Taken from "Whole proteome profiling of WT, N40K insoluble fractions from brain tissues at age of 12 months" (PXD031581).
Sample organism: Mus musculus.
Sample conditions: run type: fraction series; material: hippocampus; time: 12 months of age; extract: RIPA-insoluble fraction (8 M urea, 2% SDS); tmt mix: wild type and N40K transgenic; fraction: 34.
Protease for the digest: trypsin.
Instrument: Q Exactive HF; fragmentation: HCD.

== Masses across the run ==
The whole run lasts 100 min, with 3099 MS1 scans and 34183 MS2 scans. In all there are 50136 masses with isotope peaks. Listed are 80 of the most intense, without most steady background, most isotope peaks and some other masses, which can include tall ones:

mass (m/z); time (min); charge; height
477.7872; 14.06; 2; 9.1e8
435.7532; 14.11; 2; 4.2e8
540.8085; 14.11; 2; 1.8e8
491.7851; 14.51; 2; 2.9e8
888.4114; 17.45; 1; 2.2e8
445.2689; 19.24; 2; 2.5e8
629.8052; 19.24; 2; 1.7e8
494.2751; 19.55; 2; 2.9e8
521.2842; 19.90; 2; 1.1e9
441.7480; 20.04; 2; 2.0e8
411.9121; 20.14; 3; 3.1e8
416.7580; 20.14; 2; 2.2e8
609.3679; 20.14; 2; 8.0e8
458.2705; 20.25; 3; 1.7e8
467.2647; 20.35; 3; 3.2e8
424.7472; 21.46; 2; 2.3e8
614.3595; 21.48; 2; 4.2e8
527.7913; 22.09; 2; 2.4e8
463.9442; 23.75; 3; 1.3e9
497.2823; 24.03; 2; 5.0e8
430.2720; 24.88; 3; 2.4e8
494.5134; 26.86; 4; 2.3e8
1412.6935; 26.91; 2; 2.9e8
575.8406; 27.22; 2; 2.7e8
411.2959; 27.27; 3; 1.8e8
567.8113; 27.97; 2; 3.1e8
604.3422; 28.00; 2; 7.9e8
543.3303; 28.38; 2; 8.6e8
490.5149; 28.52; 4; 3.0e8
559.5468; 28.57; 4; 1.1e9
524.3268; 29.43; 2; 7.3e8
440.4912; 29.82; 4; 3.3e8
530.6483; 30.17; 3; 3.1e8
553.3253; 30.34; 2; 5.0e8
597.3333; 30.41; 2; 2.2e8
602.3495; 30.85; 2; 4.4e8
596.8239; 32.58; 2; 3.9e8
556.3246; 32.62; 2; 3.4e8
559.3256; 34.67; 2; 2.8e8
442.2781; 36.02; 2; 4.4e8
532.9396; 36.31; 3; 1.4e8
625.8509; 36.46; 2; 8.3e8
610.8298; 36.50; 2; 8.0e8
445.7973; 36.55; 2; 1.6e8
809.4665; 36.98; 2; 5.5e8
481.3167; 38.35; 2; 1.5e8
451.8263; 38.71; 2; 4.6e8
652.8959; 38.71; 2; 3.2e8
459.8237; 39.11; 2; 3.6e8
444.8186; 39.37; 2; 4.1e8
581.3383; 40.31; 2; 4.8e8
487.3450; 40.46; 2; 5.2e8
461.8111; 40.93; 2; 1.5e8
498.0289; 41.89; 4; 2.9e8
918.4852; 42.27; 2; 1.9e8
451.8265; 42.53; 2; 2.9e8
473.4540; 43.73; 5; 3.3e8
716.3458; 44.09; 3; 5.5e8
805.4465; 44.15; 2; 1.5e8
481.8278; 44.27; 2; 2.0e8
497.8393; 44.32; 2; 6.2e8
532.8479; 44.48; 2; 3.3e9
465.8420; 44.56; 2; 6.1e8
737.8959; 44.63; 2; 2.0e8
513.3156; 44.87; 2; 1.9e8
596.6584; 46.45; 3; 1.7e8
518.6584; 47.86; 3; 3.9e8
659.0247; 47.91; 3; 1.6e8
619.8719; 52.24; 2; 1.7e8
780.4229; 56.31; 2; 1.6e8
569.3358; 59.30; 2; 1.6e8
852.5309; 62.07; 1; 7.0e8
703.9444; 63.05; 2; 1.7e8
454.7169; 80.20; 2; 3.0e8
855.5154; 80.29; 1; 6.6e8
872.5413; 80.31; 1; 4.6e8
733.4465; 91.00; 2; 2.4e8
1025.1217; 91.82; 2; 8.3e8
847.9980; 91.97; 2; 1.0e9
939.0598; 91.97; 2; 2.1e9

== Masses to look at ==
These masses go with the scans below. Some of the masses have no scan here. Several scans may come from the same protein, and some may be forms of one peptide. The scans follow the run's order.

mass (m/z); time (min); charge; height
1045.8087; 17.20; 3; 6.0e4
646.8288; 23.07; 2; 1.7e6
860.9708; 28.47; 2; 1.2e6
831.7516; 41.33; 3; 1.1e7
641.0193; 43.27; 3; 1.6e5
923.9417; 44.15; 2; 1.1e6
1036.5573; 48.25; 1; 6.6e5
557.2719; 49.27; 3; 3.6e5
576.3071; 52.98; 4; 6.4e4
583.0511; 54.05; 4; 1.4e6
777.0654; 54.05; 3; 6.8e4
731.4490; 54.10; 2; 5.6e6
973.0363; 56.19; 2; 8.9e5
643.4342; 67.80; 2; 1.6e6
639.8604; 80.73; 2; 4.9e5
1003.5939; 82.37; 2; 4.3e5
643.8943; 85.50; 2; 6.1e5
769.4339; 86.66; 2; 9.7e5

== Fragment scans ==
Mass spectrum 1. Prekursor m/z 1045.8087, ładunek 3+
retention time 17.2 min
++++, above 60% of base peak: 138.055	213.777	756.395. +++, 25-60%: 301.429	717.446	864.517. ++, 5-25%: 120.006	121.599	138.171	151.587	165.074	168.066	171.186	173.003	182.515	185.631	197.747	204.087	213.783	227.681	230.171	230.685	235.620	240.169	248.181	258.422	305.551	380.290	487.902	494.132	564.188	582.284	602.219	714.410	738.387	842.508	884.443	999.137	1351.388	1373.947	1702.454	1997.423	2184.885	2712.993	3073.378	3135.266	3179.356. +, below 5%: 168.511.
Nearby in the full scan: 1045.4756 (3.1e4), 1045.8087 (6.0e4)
Peaks accounted for: none made
Rank 1: no peptide assigned

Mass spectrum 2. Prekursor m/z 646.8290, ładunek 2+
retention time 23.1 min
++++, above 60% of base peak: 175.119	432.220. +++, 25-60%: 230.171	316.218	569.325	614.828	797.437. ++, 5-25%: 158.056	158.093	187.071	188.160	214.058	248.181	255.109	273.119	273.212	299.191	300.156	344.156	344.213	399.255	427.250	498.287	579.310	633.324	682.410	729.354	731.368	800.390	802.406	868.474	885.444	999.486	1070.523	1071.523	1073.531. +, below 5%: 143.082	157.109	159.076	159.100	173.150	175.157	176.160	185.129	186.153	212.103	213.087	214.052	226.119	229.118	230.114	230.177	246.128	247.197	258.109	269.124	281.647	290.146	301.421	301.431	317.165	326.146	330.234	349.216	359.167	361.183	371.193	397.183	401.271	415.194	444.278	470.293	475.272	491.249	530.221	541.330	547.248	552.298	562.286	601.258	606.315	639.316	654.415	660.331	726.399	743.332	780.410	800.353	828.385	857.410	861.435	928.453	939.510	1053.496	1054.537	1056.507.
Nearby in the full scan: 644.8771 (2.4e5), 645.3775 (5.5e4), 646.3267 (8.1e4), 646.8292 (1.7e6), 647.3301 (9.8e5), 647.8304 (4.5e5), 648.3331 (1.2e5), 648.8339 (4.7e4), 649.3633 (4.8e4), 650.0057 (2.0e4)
Peaks accounted for: int. AA at 143.082 | y1-H2O at 157.109 | y1-NH3 at 158.093 | int. DA-CO at 159.076 | y1 at 175.119 | int. AL at 185.129 | int. DA at 187.071 | int. LD at 229.118 | whole tag at 230.171 | int. DAA at 258.109 | y2-NH3 at 273.119 | y2 at 290.146 | int. ALD at 300.156 | a1 at 316.218 | y3-NH3 at 344.156 | b1 at 344.213 | y3 at 361.183 | int. AALD at 371.193 | y4-NH3 at 415.194 | b2-CH4SO at 427.250 | y4 at 432.220 | b2 at 491.249 | b3-CH4SO at 498.287 | y5-NH3 at 530.221 | y5 at 547.248 | b3 at 562.286 | b4-CH4SO at 569.325 | p-CH4SO^2 at 614.828 | b4 at 633.324 | y6 at 660.331 | b5-CH4SO at 682.410 | y7 at 731.368 | b6-CH4SO at 797.437 | y8 at 802.406 | b6 at 861.435 | b7-CH4SO at 868.474 | y9-CH4SO at 885.444 | b8-CH4SO at 939.510 | b9-CH4SO at 1054.537
Rank 1: (+229.16)-NM(+15.99)AALDAADR - very high
Protein: CDP-diacylglycerol--inositol 3-phosphatidyltransferase (Cdipt, Q8VDP6)

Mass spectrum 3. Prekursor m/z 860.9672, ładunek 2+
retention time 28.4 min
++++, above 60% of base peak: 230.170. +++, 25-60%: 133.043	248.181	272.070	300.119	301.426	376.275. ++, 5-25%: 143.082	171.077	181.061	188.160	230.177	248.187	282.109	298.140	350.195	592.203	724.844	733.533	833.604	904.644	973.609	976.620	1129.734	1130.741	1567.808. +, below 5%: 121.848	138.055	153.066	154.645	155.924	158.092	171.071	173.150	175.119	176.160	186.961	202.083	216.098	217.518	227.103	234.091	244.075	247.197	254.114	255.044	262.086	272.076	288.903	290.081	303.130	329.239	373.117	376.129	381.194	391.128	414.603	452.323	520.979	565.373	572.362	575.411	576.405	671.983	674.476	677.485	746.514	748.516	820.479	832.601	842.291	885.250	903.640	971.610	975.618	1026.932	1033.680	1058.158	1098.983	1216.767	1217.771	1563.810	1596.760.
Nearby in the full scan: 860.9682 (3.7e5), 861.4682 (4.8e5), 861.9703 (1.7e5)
Peaks accounted for: immonium C(cam) at 133.043 | whole tag at 230.170 | a2 at 262.086 | b2-H2O at 272.070 | b2 at 290.081 | int. PEA at 298.140 | int. TNS at 303.130 | b3-H2O at 373.117 | int. C(+57.02)TN at 376.129 | y1 at 376.275 | b3 at 391.128 | y6^2 at 565.373 | b5 at 592.203 | y2 at 733.533 | y3 at 832.601 | y4 at 903.640 | y6 at 1129.734 | y7 at 1216.767 | y7 isotope at 1217.771
Rank 1: (+42.01)-SC(+57.02)TNSPEAVK(+229.16)K(+229.16) - very high
Protein: Protein MON2 homolog (Mon2, Q80TL7)

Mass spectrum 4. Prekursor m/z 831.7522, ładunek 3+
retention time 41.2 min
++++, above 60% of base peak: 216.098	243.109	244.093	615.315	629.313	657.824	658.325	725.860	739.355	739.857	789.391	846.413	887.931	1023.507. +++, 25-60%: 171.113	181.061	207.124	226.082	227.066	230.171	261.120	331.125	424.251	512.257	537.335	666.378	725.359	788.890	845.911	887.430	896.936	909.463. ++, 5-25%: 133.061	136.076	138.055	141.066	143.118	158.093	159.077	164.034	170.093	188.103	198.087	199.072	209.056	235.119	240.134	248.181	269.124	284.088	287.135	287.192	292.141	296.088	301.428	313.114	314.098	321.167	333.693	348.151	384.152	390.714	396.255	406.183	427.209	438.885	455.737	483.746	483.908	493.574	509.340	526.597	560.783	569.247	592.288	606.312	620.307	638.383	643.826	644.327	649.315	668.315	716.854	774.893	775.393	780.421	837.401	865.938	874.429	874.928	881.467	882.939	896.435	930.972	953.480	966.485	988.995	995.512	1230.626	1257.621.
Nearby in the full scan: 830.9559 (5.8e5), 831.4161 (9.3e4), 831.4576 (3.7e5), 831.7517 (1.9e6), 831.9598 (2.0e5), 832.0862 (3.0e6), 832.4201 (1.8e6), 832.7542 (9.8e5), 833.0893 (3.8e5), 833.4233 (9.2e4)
Peaks accounted for: y1 at 133.061 | immonium Y at 136.076 | int. AS-H2O at 141.066 | int. AV-CO at 143.118 | int. AS at 159.077 | int. AV at 171.113 | int. NT-CO at 188.103 | int. NT-H2O at 198.087 | int. PH-CO at 207.124 | int. NT at 216.098 | whole tag at 230.171 | int. PH at 235.119 | y2-H2O at 243.109 | y2-NH3 at 244.093 | y2 at 261.120 | int. ASQ-H2O at 269.124 | int. ASQ at 287.135 | b1 at 287.192 | int. GPH at 292.141 | y3-NH3 at 331.125 | b4^2 at 333.693 | y3 at 348.151 | b5^2 at 390.714 | a2 at 396.255 | b2 at 424.251 | b7^2 at 483.746 | a3 at 509.340 | b8^2 at 512.257 | b3 at 537.335 | b9^2 at 560.783 | b10-H2O^2 at 620.307 | b10^2 at 629.313 | a4 at 638.383 | b11-NH3^2 at 649.315 | b11^2 at 657.824 | b11^2 isotope at 658.325 | b4 at 666.378 | int. PHGYVN at 668.315 | b12^2 at 739.355 | b12^2 isotope at 739.857 | b5 at 780.421 | b13^2 at 788.890 | b13^2 isotope at 789.391 | b14-NH3^2 at 837.401 | b14^2 at 845.911 | b14^2 isotope at 846.413 | a6 at 881.467 | b15-H2O^2 at 887.430 | b15^2 at 896.435 | b15^2 isotope at 896.936 | b6 at 909.463 | b7 at 966.485 | a8 at 995.512 | b8 at 1023.507 | b10 at 1257.621
Rank 1: (+229.16)-GHLENEGGPHGYVNTLAVASQN - very high
Protein: Transmembrane protein 121B (Tmem121b, Q99MX7)

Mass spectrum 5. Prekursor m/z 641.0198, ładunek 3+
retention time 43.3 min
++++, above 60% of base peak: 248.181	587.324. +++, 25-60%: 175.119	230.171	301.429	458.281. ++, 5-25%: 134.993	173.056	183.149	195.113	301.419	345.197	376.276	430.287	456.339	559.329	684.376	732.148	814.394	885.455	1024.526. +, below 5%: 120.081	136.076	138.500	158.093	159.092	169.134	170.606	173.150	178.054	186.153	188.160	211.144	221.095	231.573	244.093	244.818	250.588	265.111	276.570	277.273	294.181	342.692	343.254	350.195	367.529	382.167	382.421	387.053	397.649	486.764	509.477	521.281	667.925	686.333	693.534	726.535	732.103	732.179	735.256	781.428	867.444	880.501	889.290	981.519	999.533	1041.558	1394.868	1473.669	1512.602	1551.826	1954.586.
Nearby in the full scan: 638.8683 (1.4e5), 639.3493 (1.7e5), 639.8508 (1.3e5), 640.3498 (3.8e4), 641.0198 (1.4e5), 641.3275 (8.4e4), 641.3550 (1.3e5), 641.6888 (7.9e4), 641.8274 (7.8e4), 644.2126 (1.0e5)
Peaks accounted for: y1-NH3 at 158.093 | y1 at 175.119 | int. PI-CO at 183.149 | int. PP at 195.113 | int. PI at 211.144 | whole tag at 230.171 | int. PPV at 294.181 | b1 at 345.197 | a2 at 430.287 | b2 at 458.281 | y9^2 at 521.281 | a3 at 559.329 | b3 at 587.324 | b4 at 684.376 | y6-NH3 at 686.333 | b5 at 781.428 | y7-NH3 at 814.394 | b6 at 880.501 | y9-NH3 at 1024.526 | y9 at 1041.558
Rank 1: (+229.16)-DIEPPVPIQGNSNRR - very high
Protein: Protein MON2 homolog (Mon2, Q80TL7)

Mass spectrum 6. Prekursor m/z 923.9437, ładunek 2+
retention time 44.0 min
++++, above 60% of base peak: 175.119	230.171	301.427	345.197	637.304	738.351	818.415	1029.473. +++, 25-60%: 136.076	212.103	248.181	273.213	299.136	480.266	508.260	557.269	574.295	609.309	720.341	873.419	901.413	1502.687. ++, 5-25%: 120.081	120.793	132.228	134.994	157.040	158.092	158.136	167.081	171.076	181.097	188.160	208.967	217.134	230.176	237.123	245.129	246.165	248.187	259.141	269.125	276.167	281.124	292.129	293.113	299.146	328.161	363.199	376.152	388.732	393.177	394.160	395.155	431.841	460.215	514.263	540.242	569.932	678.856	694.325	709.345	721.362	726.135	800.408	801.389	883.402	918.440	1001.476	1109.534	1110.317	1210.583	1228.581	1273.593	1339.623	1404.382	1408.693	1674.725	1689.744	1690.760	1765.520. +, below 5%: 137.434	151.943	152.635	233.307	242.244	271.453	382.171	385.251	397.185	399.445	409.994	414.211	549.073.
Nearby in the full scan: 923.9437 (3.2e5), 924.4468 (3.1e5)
Peaks accounted for: immonium F at 120.081 | immonium Y at 136.076 | y1-NH3 at 158.092 | y1 at 175.119 | int. PN at 212.103 | int. PF-CO at 217.134 | whole tag at 230.171 | int. PF at 245.129 | y2-NH3 at 259.141 | y2 at 276.167 | int. PNS-H2O at 281.124 | int. YQ at 292.129 | int. YE at 293.113 | int. PNS at 299.136 | b1 at 345.197 | y3 at 363.199 | int. YET-H2O at 376.152 | int. TYQ at 393.177 | int. YET at 394.160 | y4-NH3 at 460.215 | a2 at 480.266 | b2 at 508.260 | y5-NH3 at 557.269 | y5 at 574.295 | a3 at 609.309 | b3 at 637.304 | b4-H2O at 720.341 | y6 at 721.362 | b4 at 738.351 | y7-H2O at 800.408 | y7-NH3 at 801.389 | y7 at 818.415 | a5 at 873.419 | b5-H2O at 883.402 | b5 at 901.413 | a6 at 1001.476 | b6 at 1029.473 | y9 at 1109.534 | y10 at 1210.583 | b8 at 1273.593 | y11 at 1339.623 | y12 at 1502.687
Rank 1: (+229.16)-DYETYQPFPNSTR - very high
Protein: Catenin delta-2 (Ctnnd2, O35927)

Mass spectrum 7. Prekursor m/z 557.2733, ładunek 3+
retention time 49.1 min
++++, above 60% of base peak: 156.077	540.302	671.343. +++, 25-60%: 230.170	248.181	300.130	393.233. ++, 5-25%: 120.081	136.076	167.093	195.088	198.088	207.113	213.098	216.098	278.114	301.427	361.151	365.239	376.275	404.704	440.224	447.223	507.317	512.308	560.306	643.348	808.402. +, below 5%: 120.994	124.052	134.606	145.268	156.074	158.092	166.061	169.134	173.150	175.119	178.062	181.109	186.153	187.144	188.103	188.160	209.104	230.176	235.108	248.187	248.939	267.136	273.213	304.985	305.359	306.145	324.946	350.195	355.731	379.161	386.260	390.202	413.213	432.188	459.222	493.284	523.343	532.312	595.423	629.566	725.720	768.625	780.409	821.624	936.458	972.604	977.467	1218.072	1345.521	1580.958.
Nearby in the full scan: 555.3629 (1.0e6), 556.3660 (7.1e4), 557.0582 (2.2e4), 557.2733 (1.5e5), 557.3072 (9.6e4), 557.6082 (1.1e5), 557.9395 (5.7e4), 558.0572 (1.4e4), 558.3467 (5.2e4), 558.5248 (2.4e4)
Peaks accounted for: immonium F at 120.081 | immonium Y at 136.076 | y1 at 156.077 | int. HA-CO at 181.109 | int. NT-CO at 188.103 | y2-H2O at 195.088 | int. NT-H2O at 198.088 | y4^2 at 207.113 | int. HA at 209.104 | y2 at 213.098 | int. NT at 216.098 | whole tag at 230.170 | int. AY at 235.108 | int. YN at 278.114 | y3 at 300.130 | y6-NH3^2 at 306.145 | int. YNT-H2O at 361.151 | a1 at 365.239 | int. YNT at 379.161 | b1 at 393.233 | b4^2 at 404.704 | y4 at 413.213 | b5^2 at 440.224 | a2 at 512.308 | b2 at 540.302 | a3 at 643.348 | b3 at 671.343 | a4 at 780.409 | b4 at 808.402
Rank 1: (+229.16)-YFMHAYNTISGH - very high
Protein: Disks large-associated protein 4 (Dlgap4, B1AZP2)

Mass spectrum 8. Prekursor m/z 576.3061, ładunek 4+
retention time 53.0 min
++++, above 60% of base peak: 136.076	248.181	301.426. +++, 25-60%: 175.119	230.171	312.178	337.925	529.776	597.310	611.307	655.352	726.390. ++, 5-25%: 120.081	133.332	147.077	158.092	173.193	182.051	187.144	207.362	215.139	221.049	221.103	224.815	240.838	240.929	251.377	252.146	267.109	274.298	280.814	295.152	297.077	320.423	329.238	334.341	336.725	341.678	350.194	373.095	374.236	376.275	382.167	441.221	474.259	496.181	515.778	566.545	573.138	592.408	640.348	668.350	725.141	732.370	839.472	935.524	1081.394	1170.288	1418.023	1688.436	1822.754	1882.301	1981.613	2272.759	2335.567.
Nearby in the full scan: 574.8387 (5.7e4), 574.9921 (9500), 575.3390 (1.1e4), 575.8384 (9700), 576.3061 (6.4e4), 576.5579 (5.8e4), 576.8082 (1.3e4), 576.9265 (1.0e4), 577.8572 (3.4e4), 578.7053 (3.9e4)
Peaks accounted for: immonium Y at 136.076 | y1-NH3 at 158.092 | y1 at 175.119 | whole tag at 230.171 | y2-NH3 at 295.152 | y2 at 312.178 | b1 at 329.238 | y3 at 441.221 | b7^2 at 529.776 | b8^2 at 611.307 | y5 at 655.352 | y6 at 726.390 | b10^2 at 732.370 | y7 at 839.472
Rank 1: (+229.16)-VSREDNQYLELATLEHR - very high
Protein: Mitochondrial potassium channel (Ccdc51, Q3URS9)

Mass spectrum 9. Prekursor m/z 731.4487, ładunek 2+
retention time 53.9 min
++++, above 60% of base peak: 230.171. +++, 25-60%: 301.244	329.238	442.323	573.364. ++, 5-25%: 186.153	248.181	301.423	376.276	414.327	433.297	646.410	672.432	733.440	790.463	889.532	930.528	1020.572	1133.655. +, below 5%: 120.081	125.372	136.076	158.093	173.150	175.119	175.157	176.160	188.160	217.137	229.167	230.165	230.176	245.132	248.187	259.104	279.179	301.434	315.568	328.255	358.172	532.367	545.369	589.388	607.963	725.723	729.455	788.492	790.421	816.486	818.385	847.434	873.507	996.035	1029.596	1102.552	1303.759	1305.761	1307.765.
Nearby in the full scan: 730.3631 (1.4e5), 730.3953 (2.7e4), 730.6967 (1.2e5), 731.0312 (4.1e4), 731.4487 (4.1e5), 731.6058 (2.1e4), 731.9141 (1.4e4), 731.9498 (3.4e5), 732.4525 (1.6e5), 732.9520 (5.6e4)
Peaks accounted for: int. IM-CO at 217.137 | whole tag at 230.171 | int. IM at 245.132 | int. GSGG at 259.104 | a1 at 301.244 | b1 at 329.238 | y1 at 376.276 | a2 at 414.327 | y2 at 433.297 | b2 at 442.323 | y3 at 532.367 | a3 at 545.369 | b3 at 573.364 | y4 at 589.388 | y5 at 646.410 | b4 at 672.432 | b5 at 729.455 | y6 at 733.440 | a6 at 788.492 | y7 at 790.463 | b6 at 816.486 | b7 at 873.507 | y8 at 889.532 | b8 at 930.528 | y9 at 1020.572 | b9 at 1029.596 | y10 at 1133.655
Rank 1: (+229.16)-VIMVGSGGVGK(+229.16) - very high
Protein: Ras-related protein Ral-A (Rala, P63321) (or a close relative)

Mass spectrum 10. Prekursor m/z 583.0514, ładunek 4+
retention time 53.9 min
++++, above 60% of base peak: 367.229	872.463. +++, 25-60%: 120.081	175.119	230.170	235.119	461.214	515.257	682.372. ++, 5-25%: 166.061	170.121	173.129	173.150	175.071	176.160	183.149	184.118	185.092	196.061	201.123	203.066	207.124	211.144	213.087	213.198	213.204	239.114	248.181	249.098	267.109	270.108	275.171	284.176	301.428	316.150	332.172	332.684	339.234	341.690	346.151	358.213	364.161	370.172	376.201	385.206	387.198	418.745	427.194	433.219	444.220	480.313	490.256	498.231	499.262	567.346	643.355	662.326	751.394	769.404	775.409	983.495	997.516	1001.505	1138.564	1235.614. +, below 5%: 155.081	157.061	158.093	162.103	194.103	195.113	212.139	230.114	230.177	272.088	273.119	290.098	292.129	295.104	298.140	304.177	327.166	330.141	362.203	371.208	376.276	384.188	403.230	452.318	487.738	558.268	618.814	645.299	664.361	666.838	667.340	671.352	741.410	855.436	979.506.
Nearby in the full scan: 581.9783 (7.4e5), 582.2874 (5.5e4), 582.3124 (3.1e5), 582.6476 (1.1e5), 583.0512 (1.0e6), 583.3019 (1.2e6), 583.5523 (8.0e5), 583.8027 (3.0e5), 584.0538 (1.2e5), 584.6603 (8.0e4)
Peaks accounted for: immonium F at 120.081 | int. GP at 155.081 | y1-NH3 at 158.093 | int. LS-CO at 173.129 | int. SD-CO at 175.071 | y1 at 175.119 | int. PL-CO at 183.149 | b1^2 at 184.118 | int. DP-CO at 185.092 | y3^2 at 194.103 | int. PP at 195.113 | int. LS at 201.123 | int. SD at 203.066 | int. PH-CO at 207.124 | int. PL at 211.144 | int. DP at 213.087 | whole tag at 230.170 | int. PH at 235.119 | int. HE-CO at 239.114 | int. HE-H2O at 249.098 | int. HE at 267.109 | int. GPD at 270.108 | int. SDS-H2O at 272.088 | y2-NH3 at 273.119 | b3-H2O^2 at 275.171 | b3^2 at 284.176 | int. SDS at 290.098 | int. LSD-H2O at 298.140 | int. LSD at 316.150 | int. PPH at 332.172 | b4-H2O^2 at 332.684 | a1 at 339.234 | b4^2 at 341.690 | int. PHE-H2O at 346.151 | int. PLF at 358.213 | int. PHE at 364.161 | b1 at 367.229 | y3-NH3 at 370.172 | b5-H2O^2 at 376.201 | b5^2 at 385.206 | y3 at 387.198 | y4-NH3 at 427.194 | y4 at 444.220 | a2 at 452.318 | int. PPHE at 461.214 | b2 at 480.313 | b7-H2O^2 at 490.256 | y5-NH3 at 498.231 | b7^2 at 499.262 | y5 at 515.257 | int. PPHEP at 558.268 | b3 at 567.346 | y6-NH3 at 645.299 | y6 at 662.326 | b4-H2O at 664.361 | y12^2 at 666.838 | y12^2 isotope at 667.340 | int. PPHEPL at 671.352 | b4 at 682.372 | a5 at 741.410 | b5-H2O at 751.394 | b5 at 769.404 | y7 at 775.409 | y8-NH3 at 855.436 | y8 at 872.463 | b7-H2O at 979.506 | y9-H2O at 983.495 | b7 at 997.516 | y9 at 1001.505 | y10 at 1138.564 | y11 at 1235.614
Rank 1: (+229.16)-HLSDSLDPPHEPLFAGPDR - very high
Protein: Disks large-associated protein 4 (Dlgap4, B1AZP2)

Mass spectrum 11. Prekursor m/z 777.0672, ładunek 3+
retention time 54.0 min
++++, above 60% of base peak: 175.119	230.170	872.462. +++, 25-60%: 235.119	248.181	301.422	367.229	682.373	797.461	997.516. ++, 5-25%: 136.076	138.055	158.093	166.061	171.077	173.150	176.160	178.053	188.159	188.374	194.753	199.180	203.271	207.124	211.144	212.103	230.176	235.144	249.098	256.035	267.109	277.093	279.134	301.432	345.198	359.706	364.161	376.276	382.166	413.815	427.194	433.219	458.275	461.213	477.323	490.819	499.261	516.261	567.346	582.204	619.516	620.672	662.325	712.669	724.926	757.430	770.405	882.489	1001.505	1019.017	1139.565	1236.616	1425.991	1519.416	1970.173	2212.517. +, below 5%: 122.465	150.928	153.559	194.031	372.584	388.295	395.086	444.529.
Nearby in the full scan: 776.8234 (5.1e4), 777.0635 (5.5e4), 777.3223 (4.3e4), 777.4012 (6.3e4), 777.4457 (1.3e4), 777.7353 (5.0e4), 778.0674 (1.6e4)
Same neutral mass as scan 10, in a different charge state and at about the same time. Recurring here: that scan's b3, b4, b7, b7^2, y1, y6, y8 and y9.
Peaks accounted for: y1-NH3 at 158.093 | y1 at 175.119 | whole tag at 230.170 | int. PHE at 364.161 | b1 at 367.229 | y4-NH3 at 427.194 | int. PPHE at 461.213 | b7^2 at 499.261 | b3 at 567.346 | y6 at 662.325 | b4 at 682.373 | y8 at 872.462 | b6 at 882.489 | b7 at 997.516 | y9 at 1001.505
Rank 1: (+229.16)-HLSDSLDPPHEPLFAGPDR - very high
Protein: Disks large-associated protein 4 (Dlgap4, B1AZP2)

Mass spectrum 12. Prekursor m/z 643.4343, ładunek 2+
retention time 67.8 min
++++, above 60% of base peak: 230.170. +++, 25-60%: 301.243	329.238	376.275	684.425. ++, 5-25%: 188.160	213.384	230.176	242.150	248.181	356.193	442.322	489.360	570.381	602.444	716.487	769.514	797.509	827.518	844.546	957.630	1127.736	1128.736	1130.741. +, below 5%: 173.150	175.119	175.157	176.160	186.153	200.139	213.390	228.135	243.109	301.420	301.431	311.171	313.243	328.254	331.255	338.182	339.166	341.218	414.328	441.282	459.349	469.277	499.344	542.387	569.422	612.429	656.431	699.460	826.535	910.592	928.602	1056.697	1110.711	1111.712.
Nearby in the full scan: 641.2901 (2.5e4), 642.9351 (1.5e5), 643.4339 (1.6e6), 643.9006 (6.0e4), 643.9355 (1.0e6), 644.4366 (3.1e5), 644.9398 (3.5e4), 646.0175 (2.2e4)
Peaks accounted for: int. NI-CO at 200.139 | int. NI at 228.135 | whole tag at 230.170 | int. LQ at 242.150 | int. QN at 243.109 | a1 at 301.243 | b1 at 329.238 | int. NII at 341.218 | int. LQN at 356.193 | y1 at 376.275 | a2 at 414.328 | b2 at 442.322 | int. LQNI at 469.277 | y2 at 489.360 | a3 at 542.387 | b3 at 570.381 | y3 at 602.444 | a4 at 656.431 | b4 at 684.425 | y4-NH3 at 699.460 | y4 at 716.487 | a5 at 769.514 | b5 at 797.509 | y5-NH3 at 827.518 | y5 at 844.546 | b6 at 910.592 | y6 at 957.630
Rank 1: (+229.16)-VLQNIIK(+229.16) - low / (+229.16)-VLQNLLK(+229.16) - low
Mass alone cannot separate the I and L versions.
Protein: Protein MON2 homolog (Mon2, Q80TL7) (or a close relative)

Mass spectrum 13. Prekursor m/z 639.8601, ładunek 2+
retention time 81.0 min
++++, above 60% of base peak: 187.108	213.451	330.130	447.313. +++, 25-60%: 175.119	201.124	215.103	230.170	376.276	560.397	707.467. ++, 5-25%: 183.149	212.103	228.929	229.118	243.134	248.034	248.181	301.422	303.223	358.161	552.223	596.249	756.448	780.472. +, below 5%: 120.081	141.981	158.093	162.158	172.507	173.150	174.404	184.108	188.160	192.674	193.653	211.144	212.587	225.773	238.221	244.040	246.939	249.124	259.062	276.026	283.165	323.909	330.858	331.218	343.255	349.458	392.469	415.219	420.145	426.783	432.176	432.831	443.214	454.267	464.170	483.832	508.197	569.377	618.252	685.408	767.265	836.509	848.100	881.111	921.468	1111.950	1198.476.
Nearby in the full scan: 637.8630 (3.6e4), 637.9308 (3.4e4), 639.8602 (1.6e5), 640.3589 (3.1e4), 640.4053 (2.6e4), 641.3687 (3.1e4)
Peaks accounted for: none made
Rank 1: not identified

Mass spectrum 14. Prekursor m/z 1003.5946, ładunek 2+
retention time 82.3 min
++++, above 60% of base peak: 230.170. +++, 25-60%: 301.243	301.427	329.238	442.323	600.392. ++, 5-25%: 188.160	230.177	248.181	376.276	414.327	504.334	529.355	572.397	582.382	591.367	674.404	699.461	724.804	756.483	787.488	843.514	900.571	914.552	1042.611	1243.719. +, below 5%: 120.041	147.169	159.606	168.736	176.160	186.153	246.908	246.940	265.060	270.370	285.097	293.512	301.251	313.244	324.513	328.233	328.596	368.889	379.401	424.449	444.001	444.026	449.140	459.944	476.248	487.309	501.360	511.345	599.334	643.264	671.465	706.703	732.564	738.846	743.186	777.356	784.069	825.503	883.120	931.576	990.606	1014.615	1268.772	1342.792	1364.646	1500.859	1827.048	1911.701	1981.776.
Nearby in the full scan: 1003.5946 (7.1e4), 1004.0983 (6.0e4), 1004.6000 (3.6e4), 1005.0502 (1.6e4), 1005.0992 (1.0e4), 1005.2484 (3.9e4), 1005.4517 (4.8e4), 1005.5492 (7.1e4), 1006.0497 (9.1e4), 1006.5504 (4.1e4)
Peaks accounted for: whole tag at 230.170 | a1 at 301.243 | b1 at 329.238 | y1 at 376.276 | a2 at 414.327 | b2 at 442.323 | y2-NH3 at 487.309 | a3 at 501.360 | y2 at 504.334 | b3-H2O at 511.345 | b3 at 529.355 | a4 at 572.397 | b4-H2O at 582.382 | y3 at 591.367 | b4 at 600.392 | a5 at 671.465 | y4-CH4SO at 674.404 | b5 at 699.461 | b6 at 756.483 | y5-CH4SO at 787.488 | b7-H2O at 825.503 | b7 at 843.514 | y6-CH4SO at 900.571 | b8 at 914.552 | a9 at 1014.615 | b9 at 1042.611 | y10-CH4SO at 1243.719 | b11 at 1268.772 | y11-CH4SO at 1342.792 | y13-CH4SO at 1500.859
Rank 1: (+229.16)-VLSAVGSAQLLM(+15.99)SQK(+229.16) - very high
Protein: Disks large-associated protein 4 (Dlgap4, B1AZP2)

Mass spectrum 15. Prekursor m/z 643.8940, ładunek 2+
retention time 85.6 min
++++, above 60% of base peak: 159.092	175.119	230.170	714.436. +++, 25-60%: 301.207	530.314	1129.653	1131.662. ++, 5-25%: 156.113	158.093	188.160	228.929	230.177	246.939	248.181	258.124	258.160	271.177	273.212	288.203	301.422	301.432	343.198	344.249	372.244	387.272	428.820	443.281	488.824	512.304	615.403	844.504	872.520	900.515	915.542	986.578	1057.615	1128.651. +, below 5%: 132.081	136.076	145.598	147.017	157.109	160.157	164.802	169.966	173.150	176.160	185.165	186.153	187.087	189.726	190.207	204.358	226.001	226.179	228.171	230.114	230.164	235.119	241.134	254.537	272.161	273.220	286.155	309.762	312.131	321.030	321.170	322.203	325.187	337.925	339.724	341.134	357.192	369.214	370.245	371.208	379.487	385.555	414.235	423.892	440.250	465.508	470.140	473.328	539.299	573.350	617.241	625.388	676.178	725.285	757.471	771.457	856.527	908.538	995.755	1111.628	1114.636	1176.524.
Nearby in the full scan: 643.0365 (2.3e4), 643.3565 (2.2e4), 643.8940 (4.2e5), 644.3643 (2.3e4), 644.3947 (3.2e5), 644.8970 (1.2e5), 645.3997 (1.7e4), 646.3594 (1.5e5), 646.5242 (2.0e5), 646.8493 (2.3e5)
Peaks accounted for: y1-H2O at 157.109 | y1-NH3 at 158.093 | immonium W at 159.092 | y1 at 175.119 | int. AAS at 230.114 | whole tag at 230.170 | int. AW at 258.124 | int. WV-CO at 258.160 | y2-NH3 at 271.177 | int. ASL at 272.161 | a1 at 273.212 | int. WV at 286.155 | y2 at 288.203 | b1 at 301.207 | int. AASL at 343.198 | a2 at 344.249 | int. AWV at 357.192 | y3-NH3 at 370.245 | int. LAW at 371.208 | b2 at 372.244 | y3 at 387.272 | b3 at 443.281 | b4-H2O at 512.304 | b4 at 530.314 | y4 at 573.350 | b5-H2O at 625.388 | b6 at 714.436 | y6 at 757.471 | y7 at 844.504 | a7 at 872.520 | b7 at 900.515 | y8 at 915.542 | y9 at 986.578
Rank 1: (+229.16)-AAASLAWVLR - very high
Protein: Calmodulin-regulated spectrin-associated protein 3 (Camsap3, Q80VC9)

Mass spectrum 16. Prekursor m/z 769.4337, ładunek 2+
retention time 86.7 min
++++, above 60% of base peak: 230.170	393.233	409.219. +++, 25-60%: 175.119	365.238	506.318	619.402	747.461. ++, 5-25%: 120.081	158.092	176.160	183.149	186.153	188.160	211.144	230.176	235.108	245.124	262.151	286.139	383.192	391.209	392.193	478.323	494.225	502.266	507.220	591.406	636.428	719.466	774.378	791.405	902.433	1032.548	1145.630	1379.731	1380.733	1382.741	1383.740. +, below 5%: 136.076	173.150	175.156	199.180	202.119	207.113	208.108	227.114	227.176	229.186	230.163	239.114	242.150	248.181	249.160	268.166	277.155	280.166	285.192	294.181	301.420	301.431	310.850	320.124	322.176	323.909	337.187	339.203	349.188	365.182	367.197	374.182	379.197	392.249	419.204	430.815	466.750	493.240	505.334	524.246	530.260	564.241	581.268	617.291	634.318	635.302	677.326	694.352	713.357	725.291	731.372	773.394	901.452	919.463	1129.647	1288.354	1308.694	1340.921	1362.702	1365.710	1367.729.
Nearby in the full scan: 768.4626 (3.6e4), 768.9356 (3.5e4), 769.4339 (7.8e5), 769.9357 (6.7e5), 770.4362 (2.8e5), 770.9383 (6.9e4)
Peaks accounted for: immonium F at 120.081 | immonium Y at 136.076 | y1-NH3 at 158.092 | y1 at 175.119 | int. PL-CO at 183.149 | int. LL-CO at 199.180 | int. FS-CO at 207.113 | int. PL at 211.144 | int. LL at 227.176 | whole tag at 230.170 | int. FS at 235.108 | int. LQ at 242.150 | y2-NH3 at 245.124 | y2 at 262.151 | int. PLG at 268.166 | int. LGD at 286.139 | int. GDF at 320.124 | int. LQP at 339.203 | a1 at 365.238 | int. PLGD at 383.192 | y3-H2O at 391.209 | y3-NH3 at 392.193 | b1 at 393.233 | y3 at 409.219 | a2 at 478.323 | b2 at 506.318 | y4-NH3 at 507.220 | y4 at 524.246 | int. PLGDF at 530.260 | y5-NH3 at 564.241 | y5 at 581.268 | a3 at 591.406 | int. PLGDFS at 617.291 | b3 at 619.402 | y6-NH3 at 677.326 | y6 at 694.352 | a4 at 719.466 | b4 at 747.461 | y7-H2O at 773.394 | y7-NH3 at 774.378 | y7 at 791.405 | y8-H2O at 901.452 | y8-NH3 at 902.433 | y8 at 919.463 | y9 at 1032.548 | b8 at 1129.647 | y10 at 1145.630
Rank 1: (+229.16)-YLLQPLGDFSR - very high
Protein: Protein MON2 homolog (Mon2, Q80TL7)

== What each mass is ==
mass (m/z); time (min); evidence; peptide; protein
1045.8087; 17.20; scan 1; unlabelled; -
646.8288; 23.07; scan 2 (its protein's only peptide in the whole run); (+229.16)-NM(+15.99)AALDAADR; Cdipt (rests on one peptide)
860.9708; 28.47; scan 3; (+42.01)-SC(+57.02)TNSPEAVK(+229.16)K(+229.16); Mon2
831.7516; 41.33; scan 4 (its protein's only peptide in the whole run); (+229.16)-GHLENEGGPHGYVNTLAVASQN; Tmem121b (rests on one peptide)
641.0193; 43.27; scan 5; (+229.16)-DIEPPVPIQGNSNRR; Mon2
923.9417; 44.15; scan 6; (+229.16)-DYETYQPFPNSTR; Ctnnd2
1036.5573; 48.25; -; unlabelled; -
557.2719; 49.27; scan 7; (+229.16)-YFMHAYNTISGH; Dlgap4
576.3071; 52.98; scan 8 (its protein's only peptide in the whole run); (+229.16)-VSREDNQYLELATLEHR; Ccdc51 (rests on one peptide)
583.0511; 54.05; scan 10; (+229.16)-HLSDSLDPPHEPLFAGPDR; Dlgap4
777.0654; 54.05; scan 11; (+229.16)-HLSDSLDPPHEPLFAGPDR; Dlgap4
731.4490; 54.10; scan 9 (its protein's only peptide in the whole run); (+229.16)-VIMVGSGGVGK(+229.16); Rala (or a close relative) (rests on one peptide)
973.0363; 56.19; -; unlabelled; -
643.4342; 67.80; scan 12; (+229.16)-VLQNIIK(+229.16) (I or L uncertain); Mon2 (or a close relative)
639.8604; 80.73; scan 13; unlabelled; -
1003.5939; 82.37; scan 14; (+229.16)-VLSAVGSAQLLM(+15.99)SQK(+229.16); Dlgap4
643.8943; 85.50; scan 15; (+229.16)-AAASLAWVLR; Camsap3
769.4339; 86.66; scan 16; (+229.16)-YLLQPLGDFSR; Mon2

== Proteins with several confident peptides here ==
- Scans 3, 5, 12 and 16: 4 peptides of Protein MON2 homolog (Mon2, Q80TL7). These scans cover residues 2-12, 189-203, 1129-1139 and 1433-1439 of its 1715 residues. 1 of the peptides could also come from a close relative.
- Scans 7, 10, 11 and 14: 3 peptides of Disks large-associated protein 4 (Dlgap4, B1AZP2). These scans cover residues 11-29, 240-251 and 842-856 of its 992 residues.